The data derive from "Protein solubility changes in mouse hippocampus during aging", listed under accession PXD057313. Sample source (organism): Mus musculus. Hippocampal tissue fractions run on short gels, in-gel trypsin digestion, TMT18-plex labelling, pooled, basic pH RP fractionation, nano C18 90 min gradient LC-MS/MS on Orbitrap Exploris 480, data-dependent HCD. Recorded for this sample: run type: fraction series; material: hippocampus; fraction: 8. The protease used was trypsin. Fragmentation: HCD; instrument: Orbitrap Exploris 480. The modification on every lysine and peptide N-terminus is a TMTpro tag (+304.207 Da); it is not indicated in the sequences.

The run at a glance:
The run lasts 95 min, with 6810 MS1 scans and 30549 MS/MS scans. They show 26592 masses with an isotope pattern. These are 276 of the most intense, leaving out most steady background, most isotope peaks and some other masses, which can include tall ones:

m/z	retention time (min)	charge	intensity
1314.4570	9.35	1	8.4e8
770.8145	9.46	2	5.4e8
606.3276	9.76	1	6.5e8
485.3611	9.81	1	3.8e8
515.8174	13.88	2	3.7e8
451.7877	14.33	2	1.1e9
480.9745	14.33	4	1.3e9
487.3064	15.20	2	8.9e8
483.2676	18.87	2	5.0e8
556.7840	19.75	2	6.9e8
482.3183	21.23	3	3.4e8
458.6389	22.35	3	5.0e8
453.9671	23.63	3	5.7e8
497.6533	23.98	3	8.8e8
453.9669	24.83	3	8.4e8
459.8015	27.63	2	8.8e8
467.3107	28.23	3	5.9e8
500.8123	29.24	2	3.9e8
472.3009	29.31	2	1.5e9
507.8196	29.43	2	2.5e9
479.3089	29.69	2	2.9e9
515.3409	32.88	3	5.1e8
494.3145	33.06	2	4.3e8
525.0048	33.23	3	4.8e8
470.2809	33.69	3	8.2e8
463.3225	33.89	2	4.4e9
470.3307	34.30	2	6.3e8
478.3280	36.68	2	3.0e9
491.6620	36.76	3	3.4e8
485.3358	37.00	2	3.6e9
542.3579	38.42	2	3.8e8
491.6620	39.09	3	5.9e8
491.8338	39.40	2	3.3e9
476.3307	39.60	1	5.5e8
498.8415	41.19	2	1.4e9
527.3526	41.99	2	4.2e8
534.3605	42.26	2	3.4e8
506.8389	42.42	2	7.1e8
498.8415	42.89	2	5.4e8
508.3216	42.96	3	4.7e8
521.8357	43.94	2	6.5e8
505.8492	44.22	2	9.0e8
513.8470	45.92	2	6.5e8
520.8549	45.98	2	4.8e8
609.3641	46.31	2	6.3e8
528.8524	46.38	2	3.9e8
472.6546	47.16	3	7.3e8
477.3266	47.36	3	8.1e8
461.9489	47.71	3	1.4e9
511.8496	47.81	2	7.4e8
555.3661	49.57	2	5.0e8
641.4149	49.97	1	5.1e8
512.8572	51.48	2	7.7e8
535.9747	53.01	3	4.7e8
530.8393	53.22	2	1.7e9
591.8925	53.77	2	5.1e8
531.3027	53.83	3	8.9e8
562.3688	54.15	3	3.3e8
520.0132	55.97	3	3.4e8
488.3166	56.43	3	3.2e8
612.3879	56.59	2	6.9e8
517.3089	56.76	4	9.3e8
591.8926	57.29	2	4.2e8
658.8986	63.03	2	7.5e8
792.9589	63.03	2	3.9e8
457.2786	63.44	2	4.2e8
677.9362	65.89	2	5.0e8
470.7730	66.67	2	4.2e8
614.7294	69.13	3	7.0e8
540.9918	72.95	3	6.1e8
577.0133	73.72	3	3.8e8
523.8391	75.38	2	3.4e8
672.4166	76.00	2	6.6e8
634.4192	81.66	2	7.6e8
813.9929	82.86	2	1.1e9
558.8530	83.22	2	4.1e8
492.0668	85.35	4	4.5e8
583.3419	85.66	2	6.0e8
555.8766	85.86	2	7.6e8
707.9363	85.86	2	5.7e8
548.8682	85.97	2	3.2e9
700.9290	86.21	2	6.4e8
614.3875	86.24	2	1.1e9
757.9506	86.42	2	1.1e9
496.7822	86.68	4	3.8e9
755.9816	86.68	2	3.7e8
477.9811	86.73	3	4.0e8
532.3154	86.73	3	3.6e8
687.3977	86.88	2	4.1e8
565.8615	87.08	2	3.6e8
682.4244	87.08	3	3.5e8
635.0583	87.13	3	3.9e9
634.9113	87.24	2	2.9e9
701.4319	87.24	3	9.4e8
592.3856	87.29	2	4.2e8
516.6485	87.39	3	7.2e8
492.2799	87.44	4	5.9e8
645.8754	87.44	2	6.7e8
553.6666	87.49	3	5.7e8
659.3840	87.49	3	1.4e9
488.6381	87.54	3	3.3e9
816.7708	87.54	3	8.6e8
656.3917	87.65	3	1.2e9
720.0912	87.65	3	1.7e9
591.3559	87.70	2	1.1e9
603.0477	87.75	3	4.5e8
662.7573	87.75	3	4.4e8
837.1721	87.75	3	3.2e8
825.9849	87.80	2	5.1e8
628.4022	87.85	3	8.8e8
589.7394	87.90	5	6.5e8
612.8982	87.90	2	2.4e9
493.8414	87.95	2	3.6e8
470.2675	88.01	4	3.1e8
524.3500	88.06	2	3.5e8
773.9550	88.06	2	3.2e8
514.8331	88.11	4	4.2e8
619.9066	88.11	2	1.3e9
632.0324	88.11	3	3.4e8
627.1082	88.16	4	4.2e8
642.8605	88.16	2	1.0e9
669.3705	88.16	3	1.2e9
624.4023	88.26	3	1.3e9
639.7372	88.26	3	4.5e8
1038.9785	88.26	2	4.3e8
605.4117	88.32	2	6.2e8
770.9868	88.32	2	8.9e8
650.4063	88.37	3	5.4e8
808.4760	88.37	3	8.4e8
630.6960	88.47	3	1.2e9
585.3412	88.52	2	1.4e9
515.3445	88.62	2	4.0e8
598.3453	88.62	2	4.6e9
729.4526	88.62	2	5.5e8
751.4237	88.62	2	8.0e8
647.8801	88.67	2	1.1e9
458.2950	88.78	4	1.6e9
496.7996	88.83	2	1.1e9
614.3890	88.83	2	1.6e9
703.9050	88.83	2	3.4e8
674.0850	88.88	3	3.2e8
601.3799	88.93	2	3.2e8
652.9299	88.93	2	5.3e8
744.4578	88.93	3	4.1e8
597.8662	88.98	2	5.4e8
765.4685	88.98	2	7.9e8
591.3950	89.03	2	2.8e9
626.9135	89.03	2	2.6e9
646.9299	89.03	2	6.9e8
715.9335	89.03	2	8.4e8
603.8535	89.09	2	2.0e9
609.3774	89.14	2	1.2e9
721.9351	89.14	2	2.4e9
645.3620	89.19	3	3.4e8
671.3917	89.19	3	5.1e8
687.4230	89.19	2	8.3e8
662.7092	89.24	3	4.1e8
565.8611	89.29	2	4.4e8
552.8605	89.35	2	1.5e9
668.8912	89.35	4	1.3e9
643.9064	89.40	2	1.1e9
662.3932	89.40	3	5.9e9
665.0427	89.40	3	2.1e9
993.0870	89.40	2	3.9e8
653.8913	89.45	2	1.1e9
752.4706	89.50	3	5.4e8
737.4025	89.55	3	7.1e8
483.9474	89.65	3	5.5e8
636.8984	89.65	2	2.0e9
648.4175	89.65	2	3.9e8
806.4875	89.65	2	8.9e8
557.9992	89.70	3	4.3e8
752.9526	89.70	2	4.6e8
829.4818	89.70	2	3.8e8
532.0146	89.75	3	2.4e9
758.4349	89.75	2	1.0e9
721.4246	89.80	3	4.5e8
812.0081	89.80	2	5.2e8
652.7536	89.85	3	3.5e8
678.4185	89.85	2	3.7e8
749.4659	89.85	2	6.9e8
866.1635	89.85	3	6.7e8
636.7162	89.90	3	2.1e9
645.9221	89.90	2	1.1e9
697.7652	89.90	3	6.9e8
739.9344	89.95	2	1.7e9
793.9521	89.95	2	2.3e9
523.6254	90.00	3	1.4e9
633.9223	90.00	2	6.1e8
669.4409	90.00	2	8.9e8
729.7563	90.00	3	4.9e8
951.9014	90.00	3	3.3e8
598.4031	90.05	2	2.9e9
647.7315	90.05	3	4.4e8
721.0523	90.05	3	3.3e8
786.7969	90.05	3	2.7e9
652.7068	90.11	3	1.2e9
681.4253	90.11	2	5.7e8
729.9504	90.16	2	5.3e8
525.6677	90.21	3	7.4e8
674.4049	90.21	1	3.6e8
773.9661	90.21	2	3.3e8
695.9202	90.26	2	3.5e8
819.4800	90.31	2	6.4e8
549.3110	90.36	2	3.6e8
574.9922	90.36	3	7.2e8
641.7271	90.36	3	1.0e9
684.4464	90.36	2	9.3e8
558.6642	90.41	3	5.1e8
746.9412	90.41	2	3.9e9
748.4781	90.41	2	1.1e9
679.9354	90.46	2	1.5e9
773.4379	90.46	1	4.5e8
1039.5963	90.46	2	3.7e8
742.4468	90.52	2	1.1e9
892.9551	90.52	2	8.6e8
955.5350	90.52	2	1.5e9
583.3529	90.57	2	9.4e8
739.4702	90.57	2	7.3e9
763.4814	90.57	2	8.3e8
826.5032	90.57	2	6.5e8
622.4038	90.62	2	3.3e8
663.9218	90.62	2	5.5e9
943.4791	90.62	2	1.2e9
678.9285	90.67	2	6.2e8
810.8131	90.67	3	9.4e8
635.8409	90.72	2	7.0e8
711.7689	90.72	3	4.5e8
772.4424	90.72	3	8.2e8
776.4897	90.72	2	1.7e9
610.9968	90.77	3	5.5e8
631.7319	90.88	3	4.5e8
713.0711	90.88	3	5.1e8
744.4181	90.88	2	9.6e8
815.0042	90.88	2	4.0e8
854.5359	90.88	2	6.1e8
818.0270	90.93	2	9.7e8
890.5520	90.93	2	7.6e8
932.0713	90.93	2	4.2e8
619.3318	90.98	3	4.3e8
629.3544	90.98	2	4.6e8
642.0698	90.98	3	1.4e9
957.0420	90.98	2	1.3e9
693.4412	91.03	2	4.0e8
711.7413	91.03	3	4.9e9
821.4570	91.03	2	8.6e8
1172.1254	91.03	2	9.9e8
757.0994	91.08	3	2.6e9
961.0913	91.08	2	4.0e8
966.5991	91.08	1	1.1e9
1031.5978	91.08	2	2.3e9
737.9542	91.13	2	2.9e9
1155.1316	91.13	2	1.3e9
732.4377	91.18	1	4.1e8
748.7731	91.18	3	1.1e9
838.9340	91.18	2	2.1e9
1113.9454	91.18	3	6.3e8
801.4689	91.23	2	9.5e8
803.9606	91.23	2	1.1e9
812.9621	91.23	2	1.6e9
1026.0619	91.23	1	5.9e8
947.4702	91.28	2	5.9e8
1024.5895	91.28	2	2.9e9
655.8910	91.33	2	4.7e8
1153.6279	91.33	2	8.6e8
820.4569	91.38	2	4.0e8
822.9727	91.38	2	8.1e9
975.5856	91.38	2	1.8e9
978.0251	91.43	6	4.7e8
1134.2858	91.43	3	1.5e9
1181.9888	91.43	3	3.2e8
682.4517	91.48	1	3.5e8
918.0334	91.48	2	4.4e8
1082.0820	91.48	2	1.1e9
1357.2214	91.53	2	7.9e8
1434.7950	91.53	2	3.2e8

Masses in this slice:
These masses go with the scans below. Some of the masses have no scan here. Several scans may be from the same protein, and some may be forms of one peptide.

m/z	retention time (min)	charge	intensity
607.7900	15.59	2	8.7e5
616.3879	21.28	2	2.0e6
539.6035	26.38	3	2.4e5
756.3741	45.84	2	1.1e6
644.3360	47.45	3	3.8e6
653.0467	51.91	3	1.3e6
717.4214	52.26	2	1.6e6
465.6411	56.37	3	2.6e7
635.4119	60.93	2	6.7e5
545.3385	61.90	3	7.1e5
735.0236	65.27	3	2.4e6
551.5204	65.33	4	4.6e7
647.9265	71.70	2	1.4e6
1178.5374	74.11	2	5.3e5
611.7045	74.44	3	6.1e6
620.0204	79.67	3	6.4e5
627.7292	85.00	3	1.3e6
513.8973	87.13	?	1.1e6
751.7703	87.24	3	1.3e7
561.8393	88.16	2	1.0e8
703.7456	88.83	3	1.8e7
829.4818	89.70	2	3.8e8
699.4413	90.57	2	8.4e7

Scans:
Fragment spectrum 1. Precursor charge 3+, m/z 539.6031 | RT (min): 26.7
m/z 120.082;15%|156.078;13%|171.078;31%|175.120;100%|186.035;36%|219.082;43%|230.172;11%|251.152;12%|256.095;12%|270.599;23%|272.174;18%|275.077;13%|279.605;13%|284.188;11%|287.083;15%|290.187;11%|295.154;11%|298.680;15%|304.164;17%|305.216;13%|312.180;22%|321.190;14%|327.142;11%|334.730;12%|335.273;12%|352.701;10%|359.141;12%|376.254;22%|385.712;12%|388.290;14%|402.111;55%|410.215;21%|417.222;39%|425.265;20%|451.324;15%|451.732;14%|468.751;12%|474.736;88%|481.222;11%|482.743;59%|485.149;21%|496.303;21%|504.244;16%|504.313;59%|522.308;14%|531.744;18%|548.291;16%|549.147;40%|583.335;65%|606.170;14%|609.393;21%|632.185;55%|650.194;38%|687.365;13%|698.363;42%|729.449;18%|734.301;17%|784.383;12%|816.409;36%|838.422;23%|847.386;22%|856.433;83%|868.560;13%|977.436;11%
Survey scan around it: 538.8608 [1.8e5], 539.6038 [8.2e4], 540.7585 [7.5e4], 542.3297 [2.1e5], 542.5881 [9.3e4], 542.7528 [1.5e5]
Ranking:
1. AQHELDDAEER (near certain)
Protein: Myosin-7B (Myh7b, A2AQP0)
Marked peaks: y1 (175.120) | y2 (304.164) | cleaved tag (305.216) | b3 2+ (321.190) | y6-NH3 2+ (359.141) | b1 (376.254) | b4 2+ (385.712) | y4 (504.244) | b2 (504.313) | y6 (734.301) | y7 (847.386)

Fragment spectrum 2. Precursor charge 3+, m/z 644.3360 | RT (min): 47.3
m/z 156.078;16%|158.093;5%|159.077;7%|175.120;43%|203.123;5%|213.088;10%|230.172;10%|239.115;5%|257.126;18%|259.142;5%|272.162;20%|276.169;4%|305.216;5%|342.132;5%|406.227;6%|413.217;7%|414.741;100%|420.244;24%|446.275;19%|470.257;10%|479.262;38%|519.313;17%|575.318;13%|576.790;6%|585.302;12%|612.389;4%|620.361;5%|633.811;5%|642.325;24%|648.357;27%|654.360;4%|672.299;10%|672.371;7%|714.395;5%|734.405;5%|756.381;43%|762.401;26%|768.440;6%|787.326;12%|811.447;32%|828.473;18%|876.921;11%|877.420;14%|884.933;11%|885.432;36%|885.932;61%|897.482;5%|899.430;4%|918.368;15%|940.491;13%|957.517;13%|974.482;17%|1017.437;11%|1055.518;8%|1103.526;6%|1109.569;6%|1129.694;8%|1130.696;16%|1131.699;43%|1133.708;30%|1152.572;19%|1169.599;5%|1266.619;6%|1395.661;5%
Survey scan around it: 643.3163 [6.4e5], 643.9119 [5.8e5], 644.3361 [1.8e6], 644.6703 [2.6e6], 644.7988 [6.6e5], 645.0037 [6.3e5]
Ranking:
1. DVENPDEPREGITR (near certain)
Protein: RAB3 GTPase activating protein subunit 2 (Rab3gap2, E9QKE4)
Marked peaks: y1-NH3 (158.093) | y1 (175.120) | internal PD (213.088) | y2-NH3 (259.142) | internal GIT (272.162) | y2 (276.169) | cleaved tag (305.216) | internal PDE (342.132) | y7-NH3 2+ (406.227) | y7 2+ (414.741) | b1 (420.244) | y4 (446.275) | y8-H2O 2+ (470.257) | y8 2+ (479.262) | b2 (519.313) | y5 (575.318) | y10-NH3 2+ (576.790) | y10 2+ (585.302) | a3 (620.361) | y11-NH3 2+ (633.811) | y11 2+ (642.325) | b3 (648.357) | internal PREGIT (654.360) | y6-NH3 (714.395) | a4 (734.405) | y13 2+ (756.381) | b4 (762.401) | y7-NH3 (811.447) | y7 (828.473) | y8-NH3 (940.491) | y8 (957.517) | b6 (974.482) | y9-NH3 (1055.518) | b7 (1103.526) | y10-NH3 (1152.572) | y10 (1169.599) | y11-NH3 (1266.619) | y12-NH3 (1395.661)

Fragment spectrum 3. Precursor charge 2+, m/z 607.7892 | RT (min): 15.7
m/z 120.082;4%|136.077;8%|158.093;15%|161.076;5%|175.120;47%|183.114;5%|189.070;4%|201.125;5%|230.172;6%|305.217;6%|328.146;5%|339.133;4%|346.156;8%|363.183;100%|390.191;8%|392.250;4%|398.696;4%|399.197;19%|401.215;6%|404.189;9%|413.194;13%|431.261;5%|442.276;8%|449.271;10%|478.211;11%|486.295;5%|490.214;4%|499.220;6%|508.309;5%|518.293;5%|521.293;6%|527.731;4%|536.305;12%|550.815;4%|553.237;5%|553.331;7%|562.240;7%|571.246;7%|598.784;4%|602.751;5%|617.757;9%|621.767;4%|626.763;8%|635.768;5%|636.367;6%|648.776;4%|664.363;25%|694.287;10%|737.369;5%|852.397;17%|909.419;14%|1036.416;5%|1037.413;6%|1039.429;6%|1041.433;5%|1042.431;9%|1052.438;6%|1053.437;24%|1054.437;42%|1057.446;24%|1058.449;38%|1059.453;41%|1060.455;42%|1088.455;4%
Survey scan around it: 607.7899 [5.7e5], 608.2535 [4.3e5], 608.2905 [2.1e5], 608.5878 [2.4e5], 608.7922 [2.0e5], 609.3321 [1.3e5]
Ranking:
1. SESEDGMR (near certain)
Protein: Sodium channel protein type 8 subunit alpha (Scn8a, Q9WTU3)
Marked peaks: y1-NH3 (158.093) | y1 (175.120) | cleaved tag (305.217) | y6-NH3 2+ (339.133) | y3-NH3 (346.156) | y3 (363.183) | b1 (392.250) | y4 (478.211) | b2 (521.293) | p-H2O 2+ (598.784) | y6 (694.287) | b4 (737.369) | b5 (852.397) | b6 (909.419)

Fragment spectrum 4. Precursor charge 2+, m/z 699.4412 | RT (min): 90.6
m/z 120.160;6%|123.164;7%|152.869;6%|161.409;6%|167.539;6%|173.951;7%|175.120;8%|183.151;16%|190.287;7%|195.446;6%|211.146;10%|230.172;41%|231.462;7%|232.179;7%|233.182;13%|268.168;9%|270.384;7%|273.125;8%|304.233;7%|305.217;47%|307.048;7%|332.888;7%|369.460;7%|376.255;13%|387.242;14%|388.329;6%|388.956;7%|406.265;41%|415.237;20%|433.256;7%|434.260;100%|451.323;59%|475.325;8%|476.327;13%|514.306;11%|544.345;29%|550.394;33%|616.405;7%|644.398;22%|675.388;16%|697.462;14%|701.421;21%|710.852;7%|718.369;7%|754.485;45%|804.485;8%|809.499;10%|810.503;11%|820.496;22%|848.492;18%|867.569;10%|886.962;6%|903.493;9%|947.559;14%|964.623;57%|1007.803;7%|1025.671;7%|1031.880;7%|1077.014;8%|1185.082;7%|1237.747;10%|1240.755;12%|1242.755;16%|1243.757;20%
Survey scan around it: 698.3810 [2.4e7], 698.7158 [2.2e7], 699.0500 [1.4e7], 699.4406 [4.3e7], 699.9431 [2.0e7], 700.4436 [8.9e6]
Ranking:
1. EPLGFVK (near certain)
Protein: Synaptophysin (Syp, Q62277)
Marked peaks: internal PL-CO (183.151) | internal PL (211.146) | internal PLG (268.168) | cleaved tag (305.217) | a1 (406.265) | internal PLGF (415.237) | b1 (434.260) | y1 (451.323) | internal PLGFV (514.306) | y2 (550.394) | a3 (616.405) | b3 (644.398) | y3 (697.462) | b4 (701.421) | y4 (754.485) | a5 (820.496) | b5 (848.492) | y5 (867.569) | b6 (947.559) | y6 (964.623)

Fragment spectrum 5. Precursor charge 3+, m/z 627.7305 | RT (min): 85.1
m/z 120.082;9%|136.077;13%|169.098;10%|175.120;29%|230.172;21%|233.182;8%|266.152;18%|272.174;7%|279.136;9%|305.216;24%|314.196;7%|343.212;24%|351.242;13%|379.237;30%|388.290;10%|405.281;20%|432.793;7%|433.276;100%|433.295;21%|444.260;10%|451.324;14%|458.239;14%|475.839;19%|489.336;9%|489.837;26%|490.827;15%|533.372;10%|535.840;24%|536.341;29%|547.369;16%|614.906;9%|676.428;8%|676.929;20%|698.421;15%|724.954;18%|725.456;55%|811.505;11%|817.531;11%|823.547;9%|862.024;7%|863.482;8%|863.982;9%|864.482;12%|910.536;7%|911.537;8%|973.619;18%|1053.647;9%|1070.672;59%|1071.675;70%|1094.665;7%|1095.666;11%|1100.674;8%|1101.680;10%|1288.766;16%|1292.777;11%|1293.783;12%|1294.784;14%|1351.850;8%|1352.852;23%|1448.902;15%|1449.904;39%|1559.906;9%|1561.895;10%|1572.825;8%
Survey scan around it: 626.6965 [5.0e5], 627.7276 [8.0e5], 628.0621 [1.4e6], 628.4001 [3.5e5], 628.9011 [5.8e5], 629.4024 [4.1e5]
Ranking:
1. QPPALPPKPTAR (near certain)
Protein: Isoform 3 of Phosphatase and actin regulator 1 (Phactr1, Q2M3X8-3)
Marked peaks: y1 (175.120) | internal PPA (266.152) | cleaved tag (305.216) | internal PPAL (379.237) | a1 (405.281) | b1 (433.276) | y4 (444.260) | y7 2+ (535.840) | y7 2+ isotope (536.341) | y10 2+ (676.428) | b4 (698.421) | y11 2+ (724.954) | b5 (811.505) | y6 (973.619) | y7-NH3 (1053.647) | y7 (1070.672) | y7 isotope (1071.675) | y10 (1351.850) | y11 (1448.902)

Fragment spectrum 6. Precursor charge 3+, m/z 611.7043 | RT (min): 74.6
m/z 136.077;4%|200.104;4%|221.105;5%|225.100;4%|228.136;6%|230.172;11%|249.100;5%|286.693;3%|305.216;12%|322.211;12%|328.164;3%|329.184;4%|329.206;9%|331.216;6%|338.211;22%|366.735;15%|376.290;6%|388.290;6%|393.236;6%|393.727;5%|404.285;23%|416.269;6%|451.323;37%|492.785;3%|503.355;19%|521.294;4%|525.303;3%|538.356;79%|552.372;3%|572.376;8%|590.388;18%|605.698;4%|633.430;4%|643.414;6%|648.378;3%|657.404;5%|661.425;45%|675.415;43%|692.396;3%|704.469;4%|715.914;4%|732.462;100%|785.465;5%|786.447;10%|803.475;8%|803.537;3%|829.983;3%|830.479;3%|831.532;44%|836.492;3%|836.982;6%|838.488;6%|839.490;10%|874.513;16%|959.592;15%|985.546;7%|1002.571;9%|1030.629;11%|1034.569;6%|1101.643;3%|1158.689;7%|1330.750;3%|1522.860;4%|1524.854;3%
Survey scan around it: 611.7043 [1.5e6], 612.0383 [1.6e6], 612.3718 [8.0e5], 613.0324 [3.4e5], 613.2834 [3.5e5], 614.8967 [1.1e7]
Ranking:
1. VVSAAVQAQHSK (near certain)
Protein: RAB3 GTPase activating protein subunit 2 (Rab3gap2, E9QKE4)
Marked peaks: internal QA (200.104) | internal HS (225.100) | internal VQ (228.136) | cleaved tag (305.216) | internal QAQ (328.164) | internal VSAA (329.184) | y3-H2O 2+ (329.206) | y3 2+ (338.211) | a1 (376.290) | y4-H2O 2+ (393.236) | y4-NH3 2+ (393.727) | b1 (404.285) | y1 (451.323) | y6-H2O 2+ (492.785) | b2 (503.355) | y2 (538.356) | b3-H2O (572.376) | b3 (590.388) | p-H2O 3+ (605.698) | a4 (633.430) | b4-H2O (643.414) | b10 2+ (648.378) | y3-H2O (657.404) | b4 (661.425) | y3 (675.415) | a5 (704.469) | b5 (732.462) | y4-H2O (785.465) | y4-NH3 (786.447) | y4 (803.475) | a6 (803.537) | b6 (831.532) | y5 (874.513) | b7 (959.592) | y6-NH3 (985.546) | y6 (1002.571) | b8 (1030.629) | y7 (1101.643) | b9 (1158.689) | y10 (1330.750)

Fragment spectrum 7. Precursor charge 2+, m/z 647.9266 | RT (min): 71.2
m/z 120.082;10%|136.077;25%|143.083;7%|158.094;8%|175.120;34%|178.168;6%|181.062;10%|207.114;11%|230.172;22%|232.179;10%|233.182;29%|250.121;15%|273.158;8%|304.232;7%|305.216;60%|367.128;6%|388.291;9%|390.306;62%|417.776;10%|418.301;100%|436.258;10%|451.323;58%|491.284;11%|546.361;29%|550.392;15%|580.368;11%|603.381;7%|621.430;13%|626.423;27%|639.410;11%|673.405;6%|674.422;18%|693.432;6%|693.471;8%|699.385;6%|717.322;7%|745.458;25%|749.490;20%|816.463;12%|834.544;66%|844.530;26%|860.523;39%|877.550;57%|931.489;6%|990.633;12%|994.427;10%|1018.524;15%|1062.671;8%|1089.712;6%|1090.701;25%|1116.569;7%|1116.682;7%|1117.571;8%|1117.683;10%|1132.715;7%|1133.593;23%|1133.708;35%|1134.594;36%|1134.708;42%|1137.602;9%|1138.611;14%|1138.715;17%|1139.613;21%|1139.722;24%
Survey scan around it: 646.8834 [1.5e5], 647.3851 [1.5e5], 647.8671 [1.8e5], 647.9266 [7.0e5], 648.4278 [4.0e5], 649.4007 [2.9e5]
Ranking:
1. LQGAAVK (near certain)
Protein: Proline/serine-rich coiled-coil protein 1 (Psrc1, Q9D0P7)
Marked peaks: cleaved tag (305.216) | a1 (390.306) | b1 (418.301) | y1 (451.323) | b2 (546.361) | y2 (550.392) | b3 (603.381) | y3 (621.430) | p-NH3 2+ (639.410) | b4 (674.422) | b5 (745.458) | y5 (749.490) | b6 (844.530) | y6-NH3 (860.523) | y6 (877.550)

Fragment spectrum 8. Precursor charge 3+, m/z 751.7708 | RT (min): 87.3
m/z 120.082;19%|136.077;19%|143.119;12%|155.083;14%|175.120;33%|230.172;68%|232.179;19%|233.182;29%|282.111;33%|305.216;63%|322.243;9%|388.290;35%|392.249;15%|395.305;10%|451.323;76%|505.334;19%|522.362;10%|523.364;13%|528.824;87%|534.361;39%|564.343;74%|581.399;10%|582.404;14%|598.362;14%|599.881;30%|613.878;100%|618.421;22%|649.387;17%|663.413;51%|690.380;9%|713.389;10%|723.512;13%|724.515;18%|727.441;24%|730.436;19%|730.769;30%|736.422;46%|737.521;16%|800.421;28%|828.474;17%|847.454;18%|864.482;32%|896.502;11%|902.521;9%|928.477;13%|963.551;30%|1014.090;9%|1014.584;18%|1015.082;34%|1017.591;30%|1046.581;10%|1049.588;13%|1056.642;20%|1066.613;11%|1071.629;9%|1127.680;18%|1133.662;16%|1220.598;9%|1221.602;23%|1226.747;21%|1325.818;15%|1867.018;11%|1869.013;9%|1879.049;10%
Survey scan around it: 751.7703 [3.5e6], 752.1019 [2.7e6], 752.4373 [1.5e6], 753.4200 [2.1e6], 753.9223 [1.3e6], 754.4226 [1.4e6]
Ranking:
1. KFGDAVVQSDM[Oxidation]K (near certain)
Protein: Heat shock 70 kDa protein 1A (Hspa1a, Q61696) (or a close relative)
Marked peaks: immonium F (120.082) | cleaved tag (305.216) | y1 (451.323) | b4 2+ (528.824) | y2-CH4SO (534.361) | b5 2+ (564.343) | y2 (598.362) | b6 2+ (613.878) | y3-CH4SO (649.387) | b7 2+ (663.413) | y3 (713.389) | b8 2+ (727.441) | p-CH4SO 3+ (730.436) | p-CH4SO 3+ isotope (730.769) | y4-CH4SO (736.422) | b1 (737.521) | y4 (800.421) | b10 2+ (828.474) | y5-CH4SO (864.482) | y5 (928.477) | y6-CH4SO (963.551) | b4 (1056.642) | b5 (1127.680) | y8-CH4SO (1133.662) | b6 (1226.747) | b7 (1325.818)

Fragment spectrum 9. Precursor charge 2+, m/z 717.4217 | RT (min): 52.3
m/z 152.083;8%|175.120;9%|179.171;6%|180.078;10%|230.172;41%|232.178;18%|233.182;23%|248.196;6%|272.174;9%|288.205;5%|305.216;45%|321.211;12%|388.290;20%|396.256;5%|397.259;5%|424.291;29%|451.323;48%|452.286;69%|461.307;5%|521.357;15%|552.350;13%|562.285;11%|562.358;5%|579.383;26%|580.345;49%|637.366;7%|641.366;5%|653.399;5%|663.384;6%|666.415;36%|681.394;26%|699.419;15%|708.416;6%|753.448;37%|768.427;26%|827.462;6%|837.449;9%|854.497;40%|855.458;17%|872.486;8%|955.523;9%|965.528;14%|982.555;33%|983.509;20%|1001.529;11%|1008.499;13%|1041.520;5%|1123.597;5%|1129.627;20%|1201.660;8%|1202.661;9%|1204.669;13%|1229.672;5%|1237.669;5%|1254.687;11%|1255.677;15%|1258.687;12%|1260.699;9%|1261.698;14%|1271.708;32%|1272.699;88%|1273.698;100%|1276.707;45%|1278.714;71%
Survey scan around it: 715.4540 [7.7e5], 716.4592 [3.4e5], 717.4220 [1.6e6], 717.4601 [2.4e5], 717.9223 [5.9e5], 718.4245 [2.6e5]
Ranking:
1. FQTSSQK (near certain)
Protein: Protein kinase C binding protein 1 (Zmynd8, Q80Y82)
Marked peaks: cleaved tag (305.216) | a1 (424.291) | y1 (451.323) | b1 (452.286) | a2 (552.350) | y2-NH3 (562.358) | y2 (579.383) | b2 (580.345) | a3 (653.399) | b3-H2O (663.384) | y3 (666.415) | b3 (681.394) | p-H2O 2+ (708.416) | y4 (753.448) | b4 (768.427) | a5 (827.462) | b5-H2O (837.449) | y5 (854.497) | b5 (855.458) | y6-NH3 (965.528) | y6 (982.555)

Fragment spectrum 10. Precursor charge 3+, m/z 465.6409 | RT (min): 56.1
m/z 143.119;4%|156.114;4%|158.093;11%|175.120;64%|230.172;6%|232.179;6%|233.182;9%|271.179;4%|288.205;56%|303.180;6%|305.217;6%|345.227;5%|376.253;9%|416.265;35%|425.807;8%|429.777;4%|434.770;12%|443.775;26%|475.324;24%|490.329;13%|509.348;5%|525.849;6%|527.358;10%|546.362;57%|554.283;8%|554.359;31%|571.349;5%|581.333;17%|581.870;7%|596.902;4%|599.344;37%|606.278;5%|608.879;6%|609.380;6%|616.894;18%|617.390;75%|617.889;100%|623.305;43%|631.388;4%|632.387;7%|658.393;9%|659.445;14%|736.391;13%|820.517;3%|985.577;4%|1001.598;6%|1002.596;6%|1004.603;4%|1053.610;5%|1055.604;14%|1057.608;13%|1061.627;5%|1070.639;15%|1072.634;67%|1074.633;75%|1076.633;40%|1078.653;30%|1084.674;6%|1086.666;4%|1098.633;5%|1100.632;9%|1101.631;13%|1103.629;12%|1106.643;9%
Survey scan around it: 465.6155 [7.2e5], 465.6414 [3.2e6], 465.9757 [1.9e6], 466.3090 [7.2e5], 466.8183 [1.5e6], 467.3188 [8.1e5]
Ranking:
1. KLEAGIR (near certain)
Protein: ATP-dependent RNA helicase A (Dhx9, O70133)
Marked peaks: y1-NH3 (158.093) | y1 (175.120) | y2-NH3 (271.179) | y2 (288.205) | cleaved tag (305.217) | y3 (345.227) | y4 (416.265) | b2 2+ (425.807) | b3 2+ (490.329) | b4 2+ (525.849) | b5 2+ (554.359) | y6 (658.393)

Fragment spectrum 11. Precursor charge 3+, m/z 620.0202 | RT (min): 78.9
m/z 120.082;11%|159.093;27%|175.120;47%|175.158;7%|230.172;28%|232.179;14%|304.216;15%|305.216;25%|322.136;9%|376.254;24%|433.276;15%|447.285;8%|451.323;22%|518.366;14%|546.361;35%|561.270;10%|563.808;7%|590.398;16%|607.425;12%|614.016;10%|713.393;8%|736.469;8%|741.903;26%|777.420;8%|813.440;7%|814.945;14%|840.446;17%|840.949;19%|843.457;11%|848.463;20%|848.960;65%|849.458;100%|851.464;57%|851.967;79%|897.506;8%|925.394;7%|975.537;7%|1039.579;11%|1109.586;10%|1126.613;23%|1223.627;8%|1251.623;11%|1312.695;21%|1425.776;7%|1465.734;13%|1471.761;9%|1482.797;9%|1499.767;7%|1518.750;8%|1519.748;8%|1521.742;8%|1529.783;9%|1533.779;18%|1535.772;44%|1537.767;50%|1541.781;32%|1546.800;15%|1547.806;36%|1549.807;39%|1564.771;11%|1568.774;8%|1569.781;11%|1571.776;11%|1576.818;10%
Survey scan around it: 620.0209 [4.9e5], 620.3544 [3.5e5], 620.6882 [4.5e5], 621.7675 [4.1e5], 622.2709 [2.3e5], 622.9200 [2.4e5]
Ranking:
1. AGLWSSSEEKR (near certain)
Protein: Protein kinase C binding protein 1 (Zmynd8, Q80Y82)
Marked peaks: immonium W (159.093) | y1 (175.120) | y2 2+ (304.216) | cleaved tag (305.216) | b1 (376.254) | b2 (433.276) | a3 (518.366) | b3 (546.361) | y7 2+ (563.808) | y2-NH3 (590.398) | y2 (607.425) | p-H2O 3+ (614.016) | y9 2+ (713.393) | y3 (736.469) | y10 2+ (741.903) | b7-H2O (975.537) | y6 (1039.579) | y7-NH3 (1109.586) | y7 (1126.613) | a9 (1223.627) | b9 (1251.623) | y8 (1312.695) | y9 (1425.776) | y10 (1482.797)

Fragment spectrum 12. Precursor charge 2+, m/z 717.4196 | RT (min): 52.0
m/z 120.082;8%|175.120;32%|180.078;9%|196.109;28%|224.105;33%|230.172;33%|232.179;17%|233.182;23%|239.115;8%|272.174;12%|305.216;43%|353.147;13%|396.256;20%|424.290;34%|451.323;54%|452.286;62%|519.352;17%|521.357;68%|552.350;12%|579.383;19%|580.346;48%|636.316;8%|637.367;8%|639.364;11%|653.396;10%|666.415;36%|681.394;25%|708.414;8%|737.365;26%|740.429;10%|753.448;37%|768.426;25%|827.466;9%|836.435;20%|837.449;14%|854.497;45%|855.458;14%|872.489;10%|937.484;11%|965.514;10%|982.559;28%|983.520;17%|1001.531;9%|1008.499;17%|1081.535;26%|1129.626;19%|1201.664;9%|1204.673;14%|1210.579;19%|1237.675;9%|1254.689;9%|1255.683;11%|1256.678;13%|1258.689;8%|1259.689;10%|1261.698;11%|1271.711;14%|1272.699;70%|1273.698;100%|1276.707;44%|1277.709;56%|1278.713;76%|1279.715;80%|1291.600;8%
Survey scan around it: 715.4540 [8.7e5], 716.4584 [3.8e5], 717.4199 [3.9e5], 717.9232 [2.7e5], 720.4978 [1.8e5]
The same precursor as scan 9 and at about the same time. Shared peaks include scan 9's b4, b5, y1, y2, y3, y4, y5 and y6.
Ranking:
1. FQTSSQK (near certain)
Protein: Protein kinase C binding protein 1 (Zmynd8, Q80Y82)
Marked peaks: immonium F (120.082) | cleaved tag (305.216) | a1 (424.290) | y1 (451.323) | b1 (452.286) | a2 (552.350) | y2 (579.383) | b2 (580.346) | a3 (653.396) | y3 (666.415) | b3 (681.394) | p-H2O 2+ (708.414) | a4 (740.429) | y4 (753.448) | b4 (768.426) | a5 (827.466) | b5-H2O (837.449) | y5 (854.497) | b5 (855.458) | b6-H2O (965.514) | y6 (982.559) | b6 (983.520)

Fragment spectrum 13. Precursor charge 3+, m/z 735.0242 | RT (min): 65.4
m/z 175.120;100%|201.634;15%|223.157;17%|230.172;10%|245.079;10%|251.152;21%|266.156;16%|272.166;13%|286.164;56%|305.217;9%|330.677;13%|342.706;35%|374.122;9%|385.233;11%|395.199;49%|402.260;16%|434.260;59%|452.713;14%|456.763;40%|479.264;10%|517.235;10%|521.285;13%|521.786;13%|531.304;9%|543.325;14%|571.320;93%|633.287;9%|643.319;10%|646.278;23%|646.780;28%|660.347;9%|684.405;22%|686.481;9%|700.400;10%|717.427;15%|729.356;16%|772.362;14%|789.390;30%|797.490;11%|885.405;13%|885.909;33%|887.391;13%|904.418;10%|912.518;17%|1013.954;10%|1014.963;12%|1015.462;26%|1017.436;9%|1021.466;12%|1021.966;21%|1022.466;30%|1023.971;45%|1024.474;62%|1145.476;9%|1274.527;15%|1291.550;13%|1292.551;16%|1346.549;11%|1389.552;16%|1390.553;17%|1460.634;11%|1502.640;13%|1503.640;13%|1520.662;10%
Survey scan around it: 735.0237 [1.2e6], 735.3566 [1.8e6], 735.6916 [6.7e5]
Ranking:
1. EHLLDEEEDEEEARR (near certain)
Protein: WD repeat-containing protein 7 (Wdr7, Q920I9)
Marked peaks: y1 (175.120) | y3 2+ (201.634) | internal HL-CO (223.157) | internal DE (245.079) | internal HL (251.152) | y4 2+ (266.156) | b2 2+ (286.164) | cleaved tag (305.217) | y5 2+ (330.677) | b3 2+ (342.706) | internal DEE (374.122) | y3-NH3 (385.233) | y6 2+ (395.199) | y3 (402.260) | b1 (434.260) | y7 2+ (452.713) | b5 2+ (456.763) | internal HLLD (479.264) | y8 2+ (517.235) | b6 2+ (521.285) | b6 2+ isotope (521.786) | y4 (531.304) | a2 (543.325) | b2 (571.320) | y5-NH3 (643.319) | y10 2+ (646.278) | y10 2+ isotope (646.780) | y5 (660.347) | b3 (684.405) | p-NH3 3+ (729.356) | b10 2+ (772.362) | y6 (789.390) | b4 (797.490) | y14 2+ (885.405) | y7-NH3 (887.391) | y7 (904.418) | b5 (912.518) | y9-NH3 (1145.476) | y10-NH3 (1274.527) | y10 (1291.550) | y10 isotope (1292.551) | y11-NH3 (1389.552) | y11-NH3 isotope (1390.553) | y12-NH3 (1502.640) | y12-NH3 isotope (1503.640)

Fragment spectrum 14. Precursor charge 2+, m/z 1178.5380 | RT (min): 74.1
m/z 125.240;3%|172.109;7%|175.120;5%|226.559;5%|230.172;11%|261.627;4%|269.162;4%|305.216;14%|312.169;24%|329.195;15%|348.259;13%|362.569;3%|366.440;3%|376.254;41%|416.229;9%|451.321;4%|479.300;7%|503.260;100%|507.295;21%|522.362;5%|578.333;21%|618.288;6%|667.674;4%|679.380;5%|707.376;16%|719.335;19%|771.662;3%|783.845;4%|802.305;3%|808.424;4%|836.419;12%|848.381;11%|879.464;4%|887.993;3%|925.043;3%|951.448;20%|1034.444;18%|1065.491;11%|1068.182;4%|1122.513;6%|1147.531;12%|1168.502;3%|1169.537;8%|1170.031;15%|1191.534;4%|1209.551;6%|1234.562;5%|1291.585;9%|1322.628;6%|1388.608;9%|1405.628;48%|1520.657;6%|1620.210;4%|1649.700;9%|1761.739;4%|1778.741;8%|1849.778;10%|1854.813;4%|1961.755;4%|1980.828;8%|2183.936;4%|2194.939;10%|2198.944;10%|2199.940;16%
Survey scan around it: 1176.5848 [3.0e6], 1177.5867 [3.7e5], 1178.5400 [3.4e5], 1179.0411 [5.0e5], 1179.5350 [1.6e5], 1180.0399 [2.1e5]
Ranking:
1. AMAEEDNGSIGEETDSSPGR (near certain)
Protein: Stromal interaction molecule 1 (Stim1, P70302)
Marked peaks: y1 (175.120) | cleaved tag (305.216) | y3-NH3 (312.169) | y3 (329.195) | a1 (348.259) | b1 (376.254) | y4 (416.229) | a2 (479.300) | y5 (503.260) | b2 (507.295) | b3 (578.333) | y6 (618.288) | a4 (679.380) | b4 (707.376) | y7 (719.335) | a5 (808.424) | b5 (836.419) | y8 (848.381) | b6 (951.448) | y10 (1034.444) | b7 (1065.491) | b8 (1122.513) | y11 (1147.531) | p-H2O 2+ (1169.537) | p-NH3 2+ (1170.031) | b9-H2O (1191.534) | b9 (1209.551) | y12 (1234.562) | y13 (1291.585) | b10 (1322.628) | y14-NH3 (1388.608) | y14 (1405.628) | y15 (1520.657) | y16 (1649.700) | y17 (1778.741) | y18 (1849.778) | y19 (1980.828)

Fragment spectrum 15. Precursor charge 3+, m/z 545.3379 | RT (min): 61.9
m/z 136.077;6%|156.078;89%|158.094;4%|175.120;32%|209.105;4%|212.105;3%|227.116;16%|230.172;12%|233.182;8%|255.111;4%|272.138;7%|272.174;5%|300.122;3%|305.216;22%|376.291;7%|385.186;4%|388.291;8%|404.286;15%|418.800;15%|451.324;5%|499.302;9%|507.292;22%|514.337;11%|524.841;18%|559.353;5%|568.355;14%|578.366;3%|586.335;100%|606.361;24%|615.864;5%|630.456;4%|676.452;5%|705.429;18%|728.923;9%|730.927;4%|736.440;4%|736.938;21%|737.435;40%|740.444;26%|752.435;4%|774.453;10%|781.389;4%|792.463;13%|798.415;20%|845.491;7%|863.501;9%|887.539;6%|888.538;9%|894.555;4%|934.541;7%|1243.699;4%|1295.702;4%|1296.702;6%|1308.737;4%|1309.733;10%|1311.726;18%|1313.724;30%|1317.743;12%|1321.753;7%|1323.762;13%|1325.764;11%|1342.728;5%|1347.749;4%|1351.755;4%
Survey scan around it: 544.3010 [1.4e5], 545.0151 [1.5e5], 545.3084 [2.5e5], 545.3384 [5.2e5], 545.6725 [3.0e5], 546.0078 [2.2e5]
Ranking:
1. VKPDSPLNR (near certain)
Protein: Transcription factor RFX3 (Rfx3, P48381)
Marked peaks: y1-NH3 (158.094) | y1 (175.120) | y2-NH3 (272.138) | internal PDS (300.122) | cleaved tag (305.216) | a1 (376.291) | b1 (404.286) | b2 2+ (418.800) | y4 (499.302) | b4 2+ (524.841) | b5-H2O 2+ (559.353) | b5 2+ (568.355) | y5 (586.335) | y8 2+ (615.864) | y7-NH3 (781.389) | y7 (798.415)

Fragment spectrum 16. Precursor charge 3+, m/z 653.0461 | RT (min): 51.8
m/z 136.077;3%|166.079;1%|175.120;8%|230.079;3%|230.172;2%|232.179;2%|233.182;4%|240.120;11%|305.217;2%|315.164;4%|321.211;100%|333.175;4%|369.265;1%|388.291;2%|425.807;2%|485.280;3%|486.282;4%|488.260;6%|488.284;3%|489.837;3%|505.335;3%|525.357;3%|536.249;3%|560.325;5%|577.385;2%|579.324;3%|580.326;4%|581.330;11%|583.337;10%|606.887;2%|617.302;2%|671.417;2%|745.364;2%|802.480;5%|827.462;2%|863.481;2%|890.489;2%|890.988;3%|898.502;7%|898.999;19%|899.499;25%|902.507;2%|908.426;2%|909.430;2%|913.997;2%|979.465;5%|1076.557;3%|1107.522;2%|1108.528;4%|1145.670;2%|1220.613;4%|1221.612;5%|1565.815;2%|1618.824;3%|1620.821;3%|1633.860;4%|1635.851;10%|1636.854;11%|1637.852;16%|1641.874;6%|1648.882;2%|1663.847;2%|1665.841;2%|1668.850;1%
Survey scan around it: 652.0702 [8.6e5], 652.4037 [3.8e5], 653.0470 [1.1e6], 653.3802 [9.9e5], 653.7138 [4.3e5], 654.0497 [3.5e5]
Ranking:
1. KLQAYQEGQQR (very likely)
Protein: Rootletin (Crocc, Q8CJ40)
Marked peaks: immonium Y (136.077) | y1 (175.120) | cleaved tag (305.217) | b1 2+ (369.265) | b2 2+ (425.807) | y4 (488.260) | b3 2+ (489.837) | b4 2+ (525.357) | b5 2+ (606.887) | y5 (617.302) | y6 (745.364) | y7 (908.426) | y8 (979.465) | y9 (1107.522) | y10 (1220.613) | y10 isotope (1221.612)

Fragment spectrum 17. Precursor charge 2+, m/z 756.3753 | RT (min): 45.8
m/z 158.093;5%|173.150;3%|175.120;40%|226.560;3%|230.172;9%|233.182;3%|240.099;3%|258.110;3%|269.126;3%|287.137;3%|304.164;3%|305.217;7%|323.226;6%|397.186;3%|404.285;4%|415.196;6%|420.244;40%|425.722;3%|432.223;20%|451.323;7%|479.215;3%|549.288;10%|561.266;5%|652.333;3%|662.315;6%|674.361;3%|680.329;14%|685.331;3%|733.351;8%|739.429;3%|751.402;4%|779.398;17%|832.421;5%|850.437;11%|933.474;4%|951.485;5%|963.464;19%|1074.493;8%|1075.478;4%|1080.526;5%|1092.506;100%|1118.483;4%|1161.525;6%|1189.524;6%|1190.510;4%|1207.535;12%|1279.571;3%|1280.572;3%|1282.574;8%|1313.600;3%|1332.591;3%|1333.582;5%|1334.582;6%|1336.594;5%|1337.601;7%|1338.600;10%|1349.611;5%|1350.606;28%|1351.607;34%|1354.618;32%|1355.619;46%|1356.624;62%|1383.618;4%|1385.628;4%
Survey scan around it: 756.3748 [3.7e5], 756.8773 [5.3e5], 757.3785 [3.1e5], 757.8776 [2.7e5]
Ranking:
1. DEMVATEQER (near certain)
Protein: Sarcoplasmic/endoplasmic reticulum calcium ATPase 2 (Atp2a2, O55143)
Marked peaks: y1-NH3 (158.093) | y1 (175.120) | internal EQ-H2O (240.099) | internal EQ (258.110) | y2-NH3 (287.137) | y2 (304.164) | cleaved tag (305.217) | y3-NH3 (415.196) | b1 (420.244) | y3 (432.223) | b2 (549.288) | y4 (561.266) | a3 (652.333) | y5 (662.315) | b3 (680.329) | y6 (733.351) | a4 (751.402) | b4 (779.398) | y7 (832.421) | b5 (850.437) | b6-H2O (933.474) | b6 (951.485) | y8 (963.464) | y9-H2O (1074.493) | y9-NH3 (1075.478) | b7 (1080.526) | y9 (1092.506)

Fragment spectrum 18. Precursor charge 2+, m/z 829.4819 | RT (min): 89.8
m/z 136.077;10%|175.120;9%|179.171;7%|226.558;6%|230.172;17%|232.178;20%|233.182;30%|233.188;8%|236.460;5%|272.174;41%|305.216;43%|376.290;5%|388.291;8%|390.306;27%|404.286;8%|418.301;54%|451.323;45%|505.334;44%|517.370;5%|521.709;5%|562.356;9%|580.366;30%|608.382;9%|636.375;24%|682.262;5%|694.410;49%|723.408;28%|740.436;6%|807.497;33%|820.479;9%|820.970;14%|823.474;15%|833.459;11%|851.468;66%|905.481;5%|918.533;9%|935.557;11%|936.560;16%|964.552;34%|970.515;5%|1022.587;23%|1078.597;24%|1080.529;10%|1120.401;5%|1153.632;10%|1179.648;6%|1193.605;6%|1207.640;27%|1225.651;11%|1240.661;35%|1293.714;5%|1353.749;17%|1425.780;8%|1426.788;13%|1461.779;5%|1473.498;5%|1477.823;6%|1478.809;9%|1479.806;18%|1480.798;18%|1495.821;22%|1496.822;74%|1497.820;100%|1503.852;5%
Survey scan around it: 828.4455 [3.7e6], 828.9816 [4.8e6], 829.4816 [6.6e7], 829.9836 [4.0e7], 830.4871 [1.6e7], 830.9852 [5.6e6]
Ranking:
1. LSMSQLNEK (near certain)
Protein: ATP-dependent RNA helicase A (Dhx9, O70133)
Marked peaks: cleaved tag (305.216) | a1 (390.306) | b1 (418.301) | y1 (451.323) | b2 (505.334) | y2-H2O (562.356) | y2 (580.366) | a3 (608.382) | b3 (636.375) | y3 (694.410) | b4 (723.408) | y4 (807.497) | p-H2O 2+ (820.479) | p-NH3 2+ (820.970) | a5 (823.474) | b5-H2O (833.459) | b5 (851.468) | y5-NH3 (918.533) | y5 (935.557) | a6 (936.560) | b6 (964.552) | y6 (1022.587) | b7 (1078.597) | y7 (1153.632) | a8 (1179.648) | b8 (1207.640) | y8 (1240.661)

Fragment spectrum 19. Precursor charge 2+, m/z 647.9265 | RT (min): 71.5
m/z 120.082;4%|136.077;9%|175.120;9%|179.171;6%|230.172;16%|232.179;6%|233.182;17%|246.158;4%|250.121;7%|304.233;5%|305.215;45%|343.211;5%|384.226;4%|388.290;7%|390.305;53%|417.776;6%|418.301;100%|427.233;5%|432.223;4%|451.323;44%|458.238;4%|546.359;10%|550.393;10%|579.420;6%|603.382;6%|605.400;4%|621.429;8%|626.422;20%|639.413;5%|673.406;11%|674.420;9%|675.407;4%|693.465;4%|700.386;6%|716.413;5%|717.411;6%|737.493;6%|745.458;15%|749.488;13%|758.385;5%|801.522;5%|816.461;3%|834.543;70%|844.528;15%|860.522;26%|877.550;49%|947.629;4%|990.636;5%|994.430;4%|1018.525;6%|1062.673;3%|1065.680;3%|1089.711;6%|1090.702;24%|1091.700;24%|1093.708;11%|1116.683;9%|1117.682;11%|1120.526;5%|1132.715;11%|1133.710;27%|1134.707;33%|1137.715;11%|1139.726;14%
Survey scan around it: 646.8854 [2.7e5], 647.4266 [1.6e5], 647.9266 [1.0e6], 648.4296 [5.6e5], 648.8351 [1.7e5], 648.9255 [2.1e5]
Same precursor as scan 7 and at about the same time. Recurring here: that scan's b4, b5, b6, y1, y2, y3, y5 and y6.
Ranking:
1. LQGAAVK (near certain)
Protein: Proline/serine-rich coiled-coil protein 1 (Psrc1, Q9D0P7)
Marked peaks: cleaved tag (305.215) | a1 (390.305) | b1 (418.301) | y1 (451.323) | b2 (546.359) | y2 (550.393) | b3 (603.382) | y3 (621.429) | p-NH3 2+ (639.413) | b4 (674.420) | b5 (745.458) | y5 (749.488) | b6 (844.528) | y6-NH3 (860.522) | y6 (877.550)

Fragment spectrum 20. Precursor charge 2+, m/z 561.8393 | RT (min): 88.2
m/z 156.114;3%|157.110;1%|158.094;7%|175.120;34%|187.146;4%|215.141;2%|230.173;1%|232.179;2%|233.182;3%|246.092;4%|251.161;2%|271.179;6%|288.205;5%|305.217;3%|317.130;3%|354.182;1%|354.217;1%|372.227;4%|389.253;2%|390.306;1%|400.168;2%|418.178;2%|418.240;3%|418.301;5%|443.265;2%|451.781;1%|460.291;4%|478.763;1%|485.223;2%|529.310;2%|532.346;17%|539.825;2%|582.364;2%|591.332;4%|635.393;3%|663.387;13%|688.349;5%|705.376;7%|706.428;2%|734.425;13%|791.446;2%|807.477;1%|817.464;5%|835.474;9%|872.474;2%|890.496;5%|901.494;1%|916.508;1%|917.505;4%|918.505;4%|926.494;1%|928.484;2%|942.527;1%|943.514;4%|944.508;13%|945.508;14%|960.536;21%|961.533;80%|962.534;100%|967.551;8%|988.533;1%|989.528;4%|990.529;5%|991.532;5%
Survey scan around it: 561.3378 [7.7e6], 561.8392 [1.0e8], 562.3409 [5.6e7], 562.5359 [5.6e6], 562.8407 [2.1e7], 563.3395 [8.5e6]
Ranking:
1. LNMATLR (near certain)
Protein: ATP-dependent RNA helicase A (Dhx9, O70133)
Marked peaks: y1-H2O (157.110) | y1-NH3 (158.094) | y1 (175.120) | y2-NH3 (271.179) | y2 (288.205) | cleaved tag (305.217) | internal NMA (317.130) | y3-NH3 (372.227) | y3 (389.253) | a1 (390.306) | internal NMAT (418.178) | b1 (418.301) | y4-NH3 (443.265) | y4 (460.291) | b2 (532.346) | y5 (591.332) | a3 (635.393) | b3 (663.387) | y6-NH3 (688.349) | y6 (705.376) | a4 (706.428) | b4 (734.425) | a5 (807.477) | b5-H2O (817.464) | b5 (835.474)

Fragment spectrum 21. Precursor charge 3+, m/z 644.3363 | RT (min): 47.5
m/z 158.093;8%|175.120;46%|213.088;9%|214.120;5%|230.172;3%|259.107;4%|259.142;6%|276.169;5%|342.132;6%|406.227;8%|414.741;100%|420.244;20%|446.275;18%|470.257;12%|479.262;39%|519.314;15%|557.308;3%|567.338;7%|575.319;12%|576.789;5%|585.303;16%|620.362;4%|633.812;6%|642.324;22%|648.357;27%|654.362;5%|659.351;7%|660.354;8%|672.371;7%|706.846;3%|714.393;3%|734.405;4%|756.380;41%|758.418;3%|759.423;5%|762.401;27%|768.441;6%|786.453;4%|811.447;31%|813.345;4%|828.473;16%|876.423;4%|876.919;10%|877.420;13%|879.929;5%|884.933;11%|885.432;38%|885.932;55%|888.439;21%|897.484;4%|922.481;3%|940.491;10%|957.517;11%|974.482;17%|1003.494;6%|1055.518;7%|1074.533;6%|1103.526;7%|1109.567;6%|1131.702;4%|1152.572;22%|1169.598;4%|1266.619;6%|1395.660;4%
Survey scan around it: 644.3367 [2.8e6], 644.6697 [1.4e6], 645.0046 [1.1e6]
Same precursor as scan 2 and at about the same time. The peaks in common include scan 2's y7, y7 2+, y8, y8 2+, y10, y10 2+, y11 2+ and y13 2+.
Ranking:
1. DVENPDEPREGITR (near certain)
Protein: RAB3 GTPase activating protein subunit 2 (Rab3gap2, E9QKE4)
Marked peaks: y1-NH3 (158.093) | y1 (175.120) | internal PD (213.088) | y2-NH3 (259.142) | y2 (276.169) | internal PDE (342.132) | y7-NH3 2+ (406.227) | y7 2+ (414.741) | b1 (420.244) | y4 (446.275) | y8-H2O 2+ (470.257) | y8 2+ (479.262) | b2 (519.314) | y5-H2O (557.308) | y5 (575.319) | y10-NH3 2+ (576.789) | y10 2+ (585.303) | a3 (620.362) | y11-NH3 2+ (633.812) | y11 2+ (642.324) | b3 (648.357) | internal PREGIT (654.362) | y12 2+ (706.846) | y6-NH3 (714.393) | a4 (734.405) | y13 2+ (756.380) | b4 (762.401) | y7-NH3 (811.447) | y7 (828.473) | y8-NH3 (940.491) | y8 (957.517) | b6 (974.482) | y9-NH3 (1055.518) | b7 (1103.526) | y10-NH3 (1152.572) | y10 (1169.598) | y11-NH3 (1266.619) | y12-NH3 (1395.660)

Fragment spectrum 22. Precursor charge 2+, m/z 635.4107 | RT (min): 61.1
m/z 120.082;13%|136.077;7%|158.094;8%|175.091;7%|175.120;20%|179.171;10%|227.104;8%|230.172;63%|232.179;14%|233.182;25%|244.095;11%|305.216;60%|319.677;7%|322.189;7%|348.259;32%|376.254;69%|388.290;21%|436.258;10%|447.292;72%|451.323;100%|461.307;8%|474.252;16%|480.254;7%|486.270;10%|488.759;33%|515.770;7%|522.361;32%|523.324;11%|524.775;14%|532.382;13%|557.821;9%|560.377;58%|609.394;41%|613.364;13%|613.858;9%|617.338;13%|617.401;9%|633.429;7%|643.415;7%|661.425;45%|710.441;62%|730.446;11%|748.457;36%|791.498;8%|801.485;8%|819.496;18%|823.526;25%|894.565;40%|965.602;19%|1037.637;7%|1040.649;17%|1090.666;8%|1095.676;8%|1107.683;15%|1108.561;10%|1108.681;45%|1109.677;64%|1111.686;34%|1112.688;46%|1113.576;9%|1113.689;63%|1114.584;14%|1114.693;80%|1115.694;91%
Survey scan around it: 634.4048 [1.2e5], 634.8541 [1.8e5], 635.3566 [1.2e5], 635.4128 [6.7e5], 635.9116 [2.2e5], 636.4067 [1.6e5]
Ranking:
1. AALTSAK (near certain)
Protein: Receptor for retinol uptake STRA6 (Stra6, O70491)
Marked peaks: cleaved tag (305.216) | a1 (348.259) | b1 (376.254) | b2 (447.292) | y1 (451.323) | y2 (522.361) | a3 (532.382) | b3 (560.377) | y3 (609.394) | a4 (633.429) | b4-H2O (643.415) | b4 (661.425) | y4 (710.441) | b5-H2O (730.446) | b5 (748.457) | a6 (791.498) | b6-H2O (801.485) | b6 (819.496) | y5 (823.526) | y6 (894.565)

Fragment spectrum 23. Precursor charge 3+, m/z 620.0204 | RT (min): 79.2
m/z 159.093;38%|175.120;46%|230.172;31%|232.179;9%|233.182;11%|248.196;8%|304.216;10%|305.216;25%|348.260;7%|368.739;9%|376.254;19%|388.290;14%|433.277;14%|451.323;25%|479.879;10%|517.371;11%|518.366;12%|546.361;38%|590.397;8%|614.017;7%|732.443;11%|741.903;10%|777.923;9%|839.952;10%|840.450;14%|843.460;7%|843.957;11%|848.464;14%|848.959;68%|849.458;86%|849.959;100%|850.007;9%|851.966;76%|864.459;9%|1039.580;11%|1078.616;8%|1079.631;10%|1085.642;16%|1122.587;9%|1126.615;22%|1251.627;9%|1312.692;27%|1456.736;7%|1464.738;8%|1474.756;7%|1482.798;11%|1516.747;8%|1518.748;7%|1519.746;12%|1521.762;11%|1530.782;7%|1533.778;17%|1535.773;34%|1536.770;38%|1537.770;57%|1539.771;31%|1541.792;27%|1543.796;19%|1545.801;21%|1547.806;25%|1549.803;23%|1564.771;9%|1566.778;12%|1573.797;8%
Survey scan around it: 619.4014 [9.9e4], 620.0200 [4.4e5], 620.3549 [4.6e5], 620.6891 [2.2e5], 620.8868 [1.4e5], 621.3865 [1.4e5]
Same precursor as scan 11 and at about the same time. Shared peaks include scan 11's b9, y1, y2 2+, y6, y7, y8, y10 and y10 2+.
Ranking:
1. AGLWSSSEEKR (near certain)
Protein: Protein kinase C binding protein 1 (Zmynd8, Q80Y82)
Marked peaks: immonium W (159.093) | y1 (175.120) | y2 2+ (304.216) | cleaved tag (305.216) | a1 (348.260) | y3 2+ (368.739) | b1 (376.254) | b2 (433.277) | a3 (518.366) | b3 (546.361) | y2-NH3 (590.397) | p-H2O 3+ (614.017) | b4 (732.443) | y10 2+ (741.903) | y6 (1039.580) | b8 (1122.587) | y7 (1126.615) | b9 (1251.627) | y8 (1312.692) | y10 (1482.798)

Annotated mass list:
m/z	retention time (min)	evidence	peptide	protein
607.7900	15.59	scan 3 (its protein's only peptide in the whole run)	SESEDGMR	Scn8a (rests on one peptide)
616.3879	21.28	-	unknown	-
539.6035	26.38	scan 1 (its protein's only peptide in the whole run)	AQHELDDAEER	Myh7b (rests on one peptide)
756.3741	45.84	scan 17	DEMVATEQER	Atp2a2
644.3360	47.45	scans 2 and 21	DVENPDEPREGITR	Rab3gap2
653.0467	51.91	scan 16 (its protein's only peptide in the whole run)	KLQAYQEGQQR	Crocc (rests on one peptide)
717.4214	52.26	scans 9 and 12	FQTSSQK	Zmynd8
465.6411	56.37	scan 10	KLEAGIR	Dhx9
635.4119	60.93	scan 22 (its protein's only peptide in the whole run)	AALTSAK	Stra6 (rests on one peptide)
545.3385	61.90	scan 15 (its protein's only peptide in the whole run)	VKPDSPLNR	Rfx3 (rests on one peptide)
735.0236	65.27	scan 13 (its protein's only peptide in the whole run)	EHLLDEEEDEEEARR	Wdr7 (rests on one peptide)
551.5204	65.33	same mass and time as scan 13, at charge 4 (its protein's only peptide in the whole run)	EHLLDEEEDEEEARR	Wdr7 (rests on one peptide)
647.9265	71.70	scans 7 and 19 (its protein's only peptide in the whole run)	LQGAAVK	Psrc1 (rests on one peptide)
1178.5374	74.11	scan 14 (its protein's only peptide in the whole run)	AMAEEDNGSIGEETDSSPGR	Stim1 (rests on one peptide)
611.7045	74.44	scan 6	VVSAAVQAQHSK	Rab3gap2
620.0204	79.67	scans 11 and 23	AGLWSSSEEKR	Zmynd8
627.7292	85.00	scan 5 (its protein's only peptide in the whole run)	QPPALPPKPTAR	Phactr1 (rests on one peptide)
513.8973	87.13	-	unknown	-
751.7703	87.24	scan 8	KFGDAVVQSDM[Oxidation]K	Hspa1a (or a close relative)
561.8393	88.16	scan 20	LNMATLR	Dhx9
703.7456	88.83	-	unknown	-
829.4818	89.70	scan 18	LSMSQLNEK	Dhx9
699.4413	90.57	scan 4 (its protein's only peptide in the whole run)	EPLGFVK	Syp (rests on one peptide)

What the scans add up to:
- Scans 2, 6 and 21: 2 peptides of RAB3 GTPase activating protein subunit 2 (Rab3gap2, E9QKE4). These scans cover residues 963-976 and 1219-1230 of its 1387 residues.
- Scans 9, 11, 12 and 23: 2 peptides of Protein kinase C binding protein 1 (Zmynd8, Q80Y82). These scans cover residues 855-861 and 1214-1224 of its 1255 residues.
- Scans 10, 18 and 20: 3 peptides of ATP-dependent RNA helicase A (Dhx9, O70133). These scans cover residues 499-505, 624-632 and 947-953 of its 1380 residues.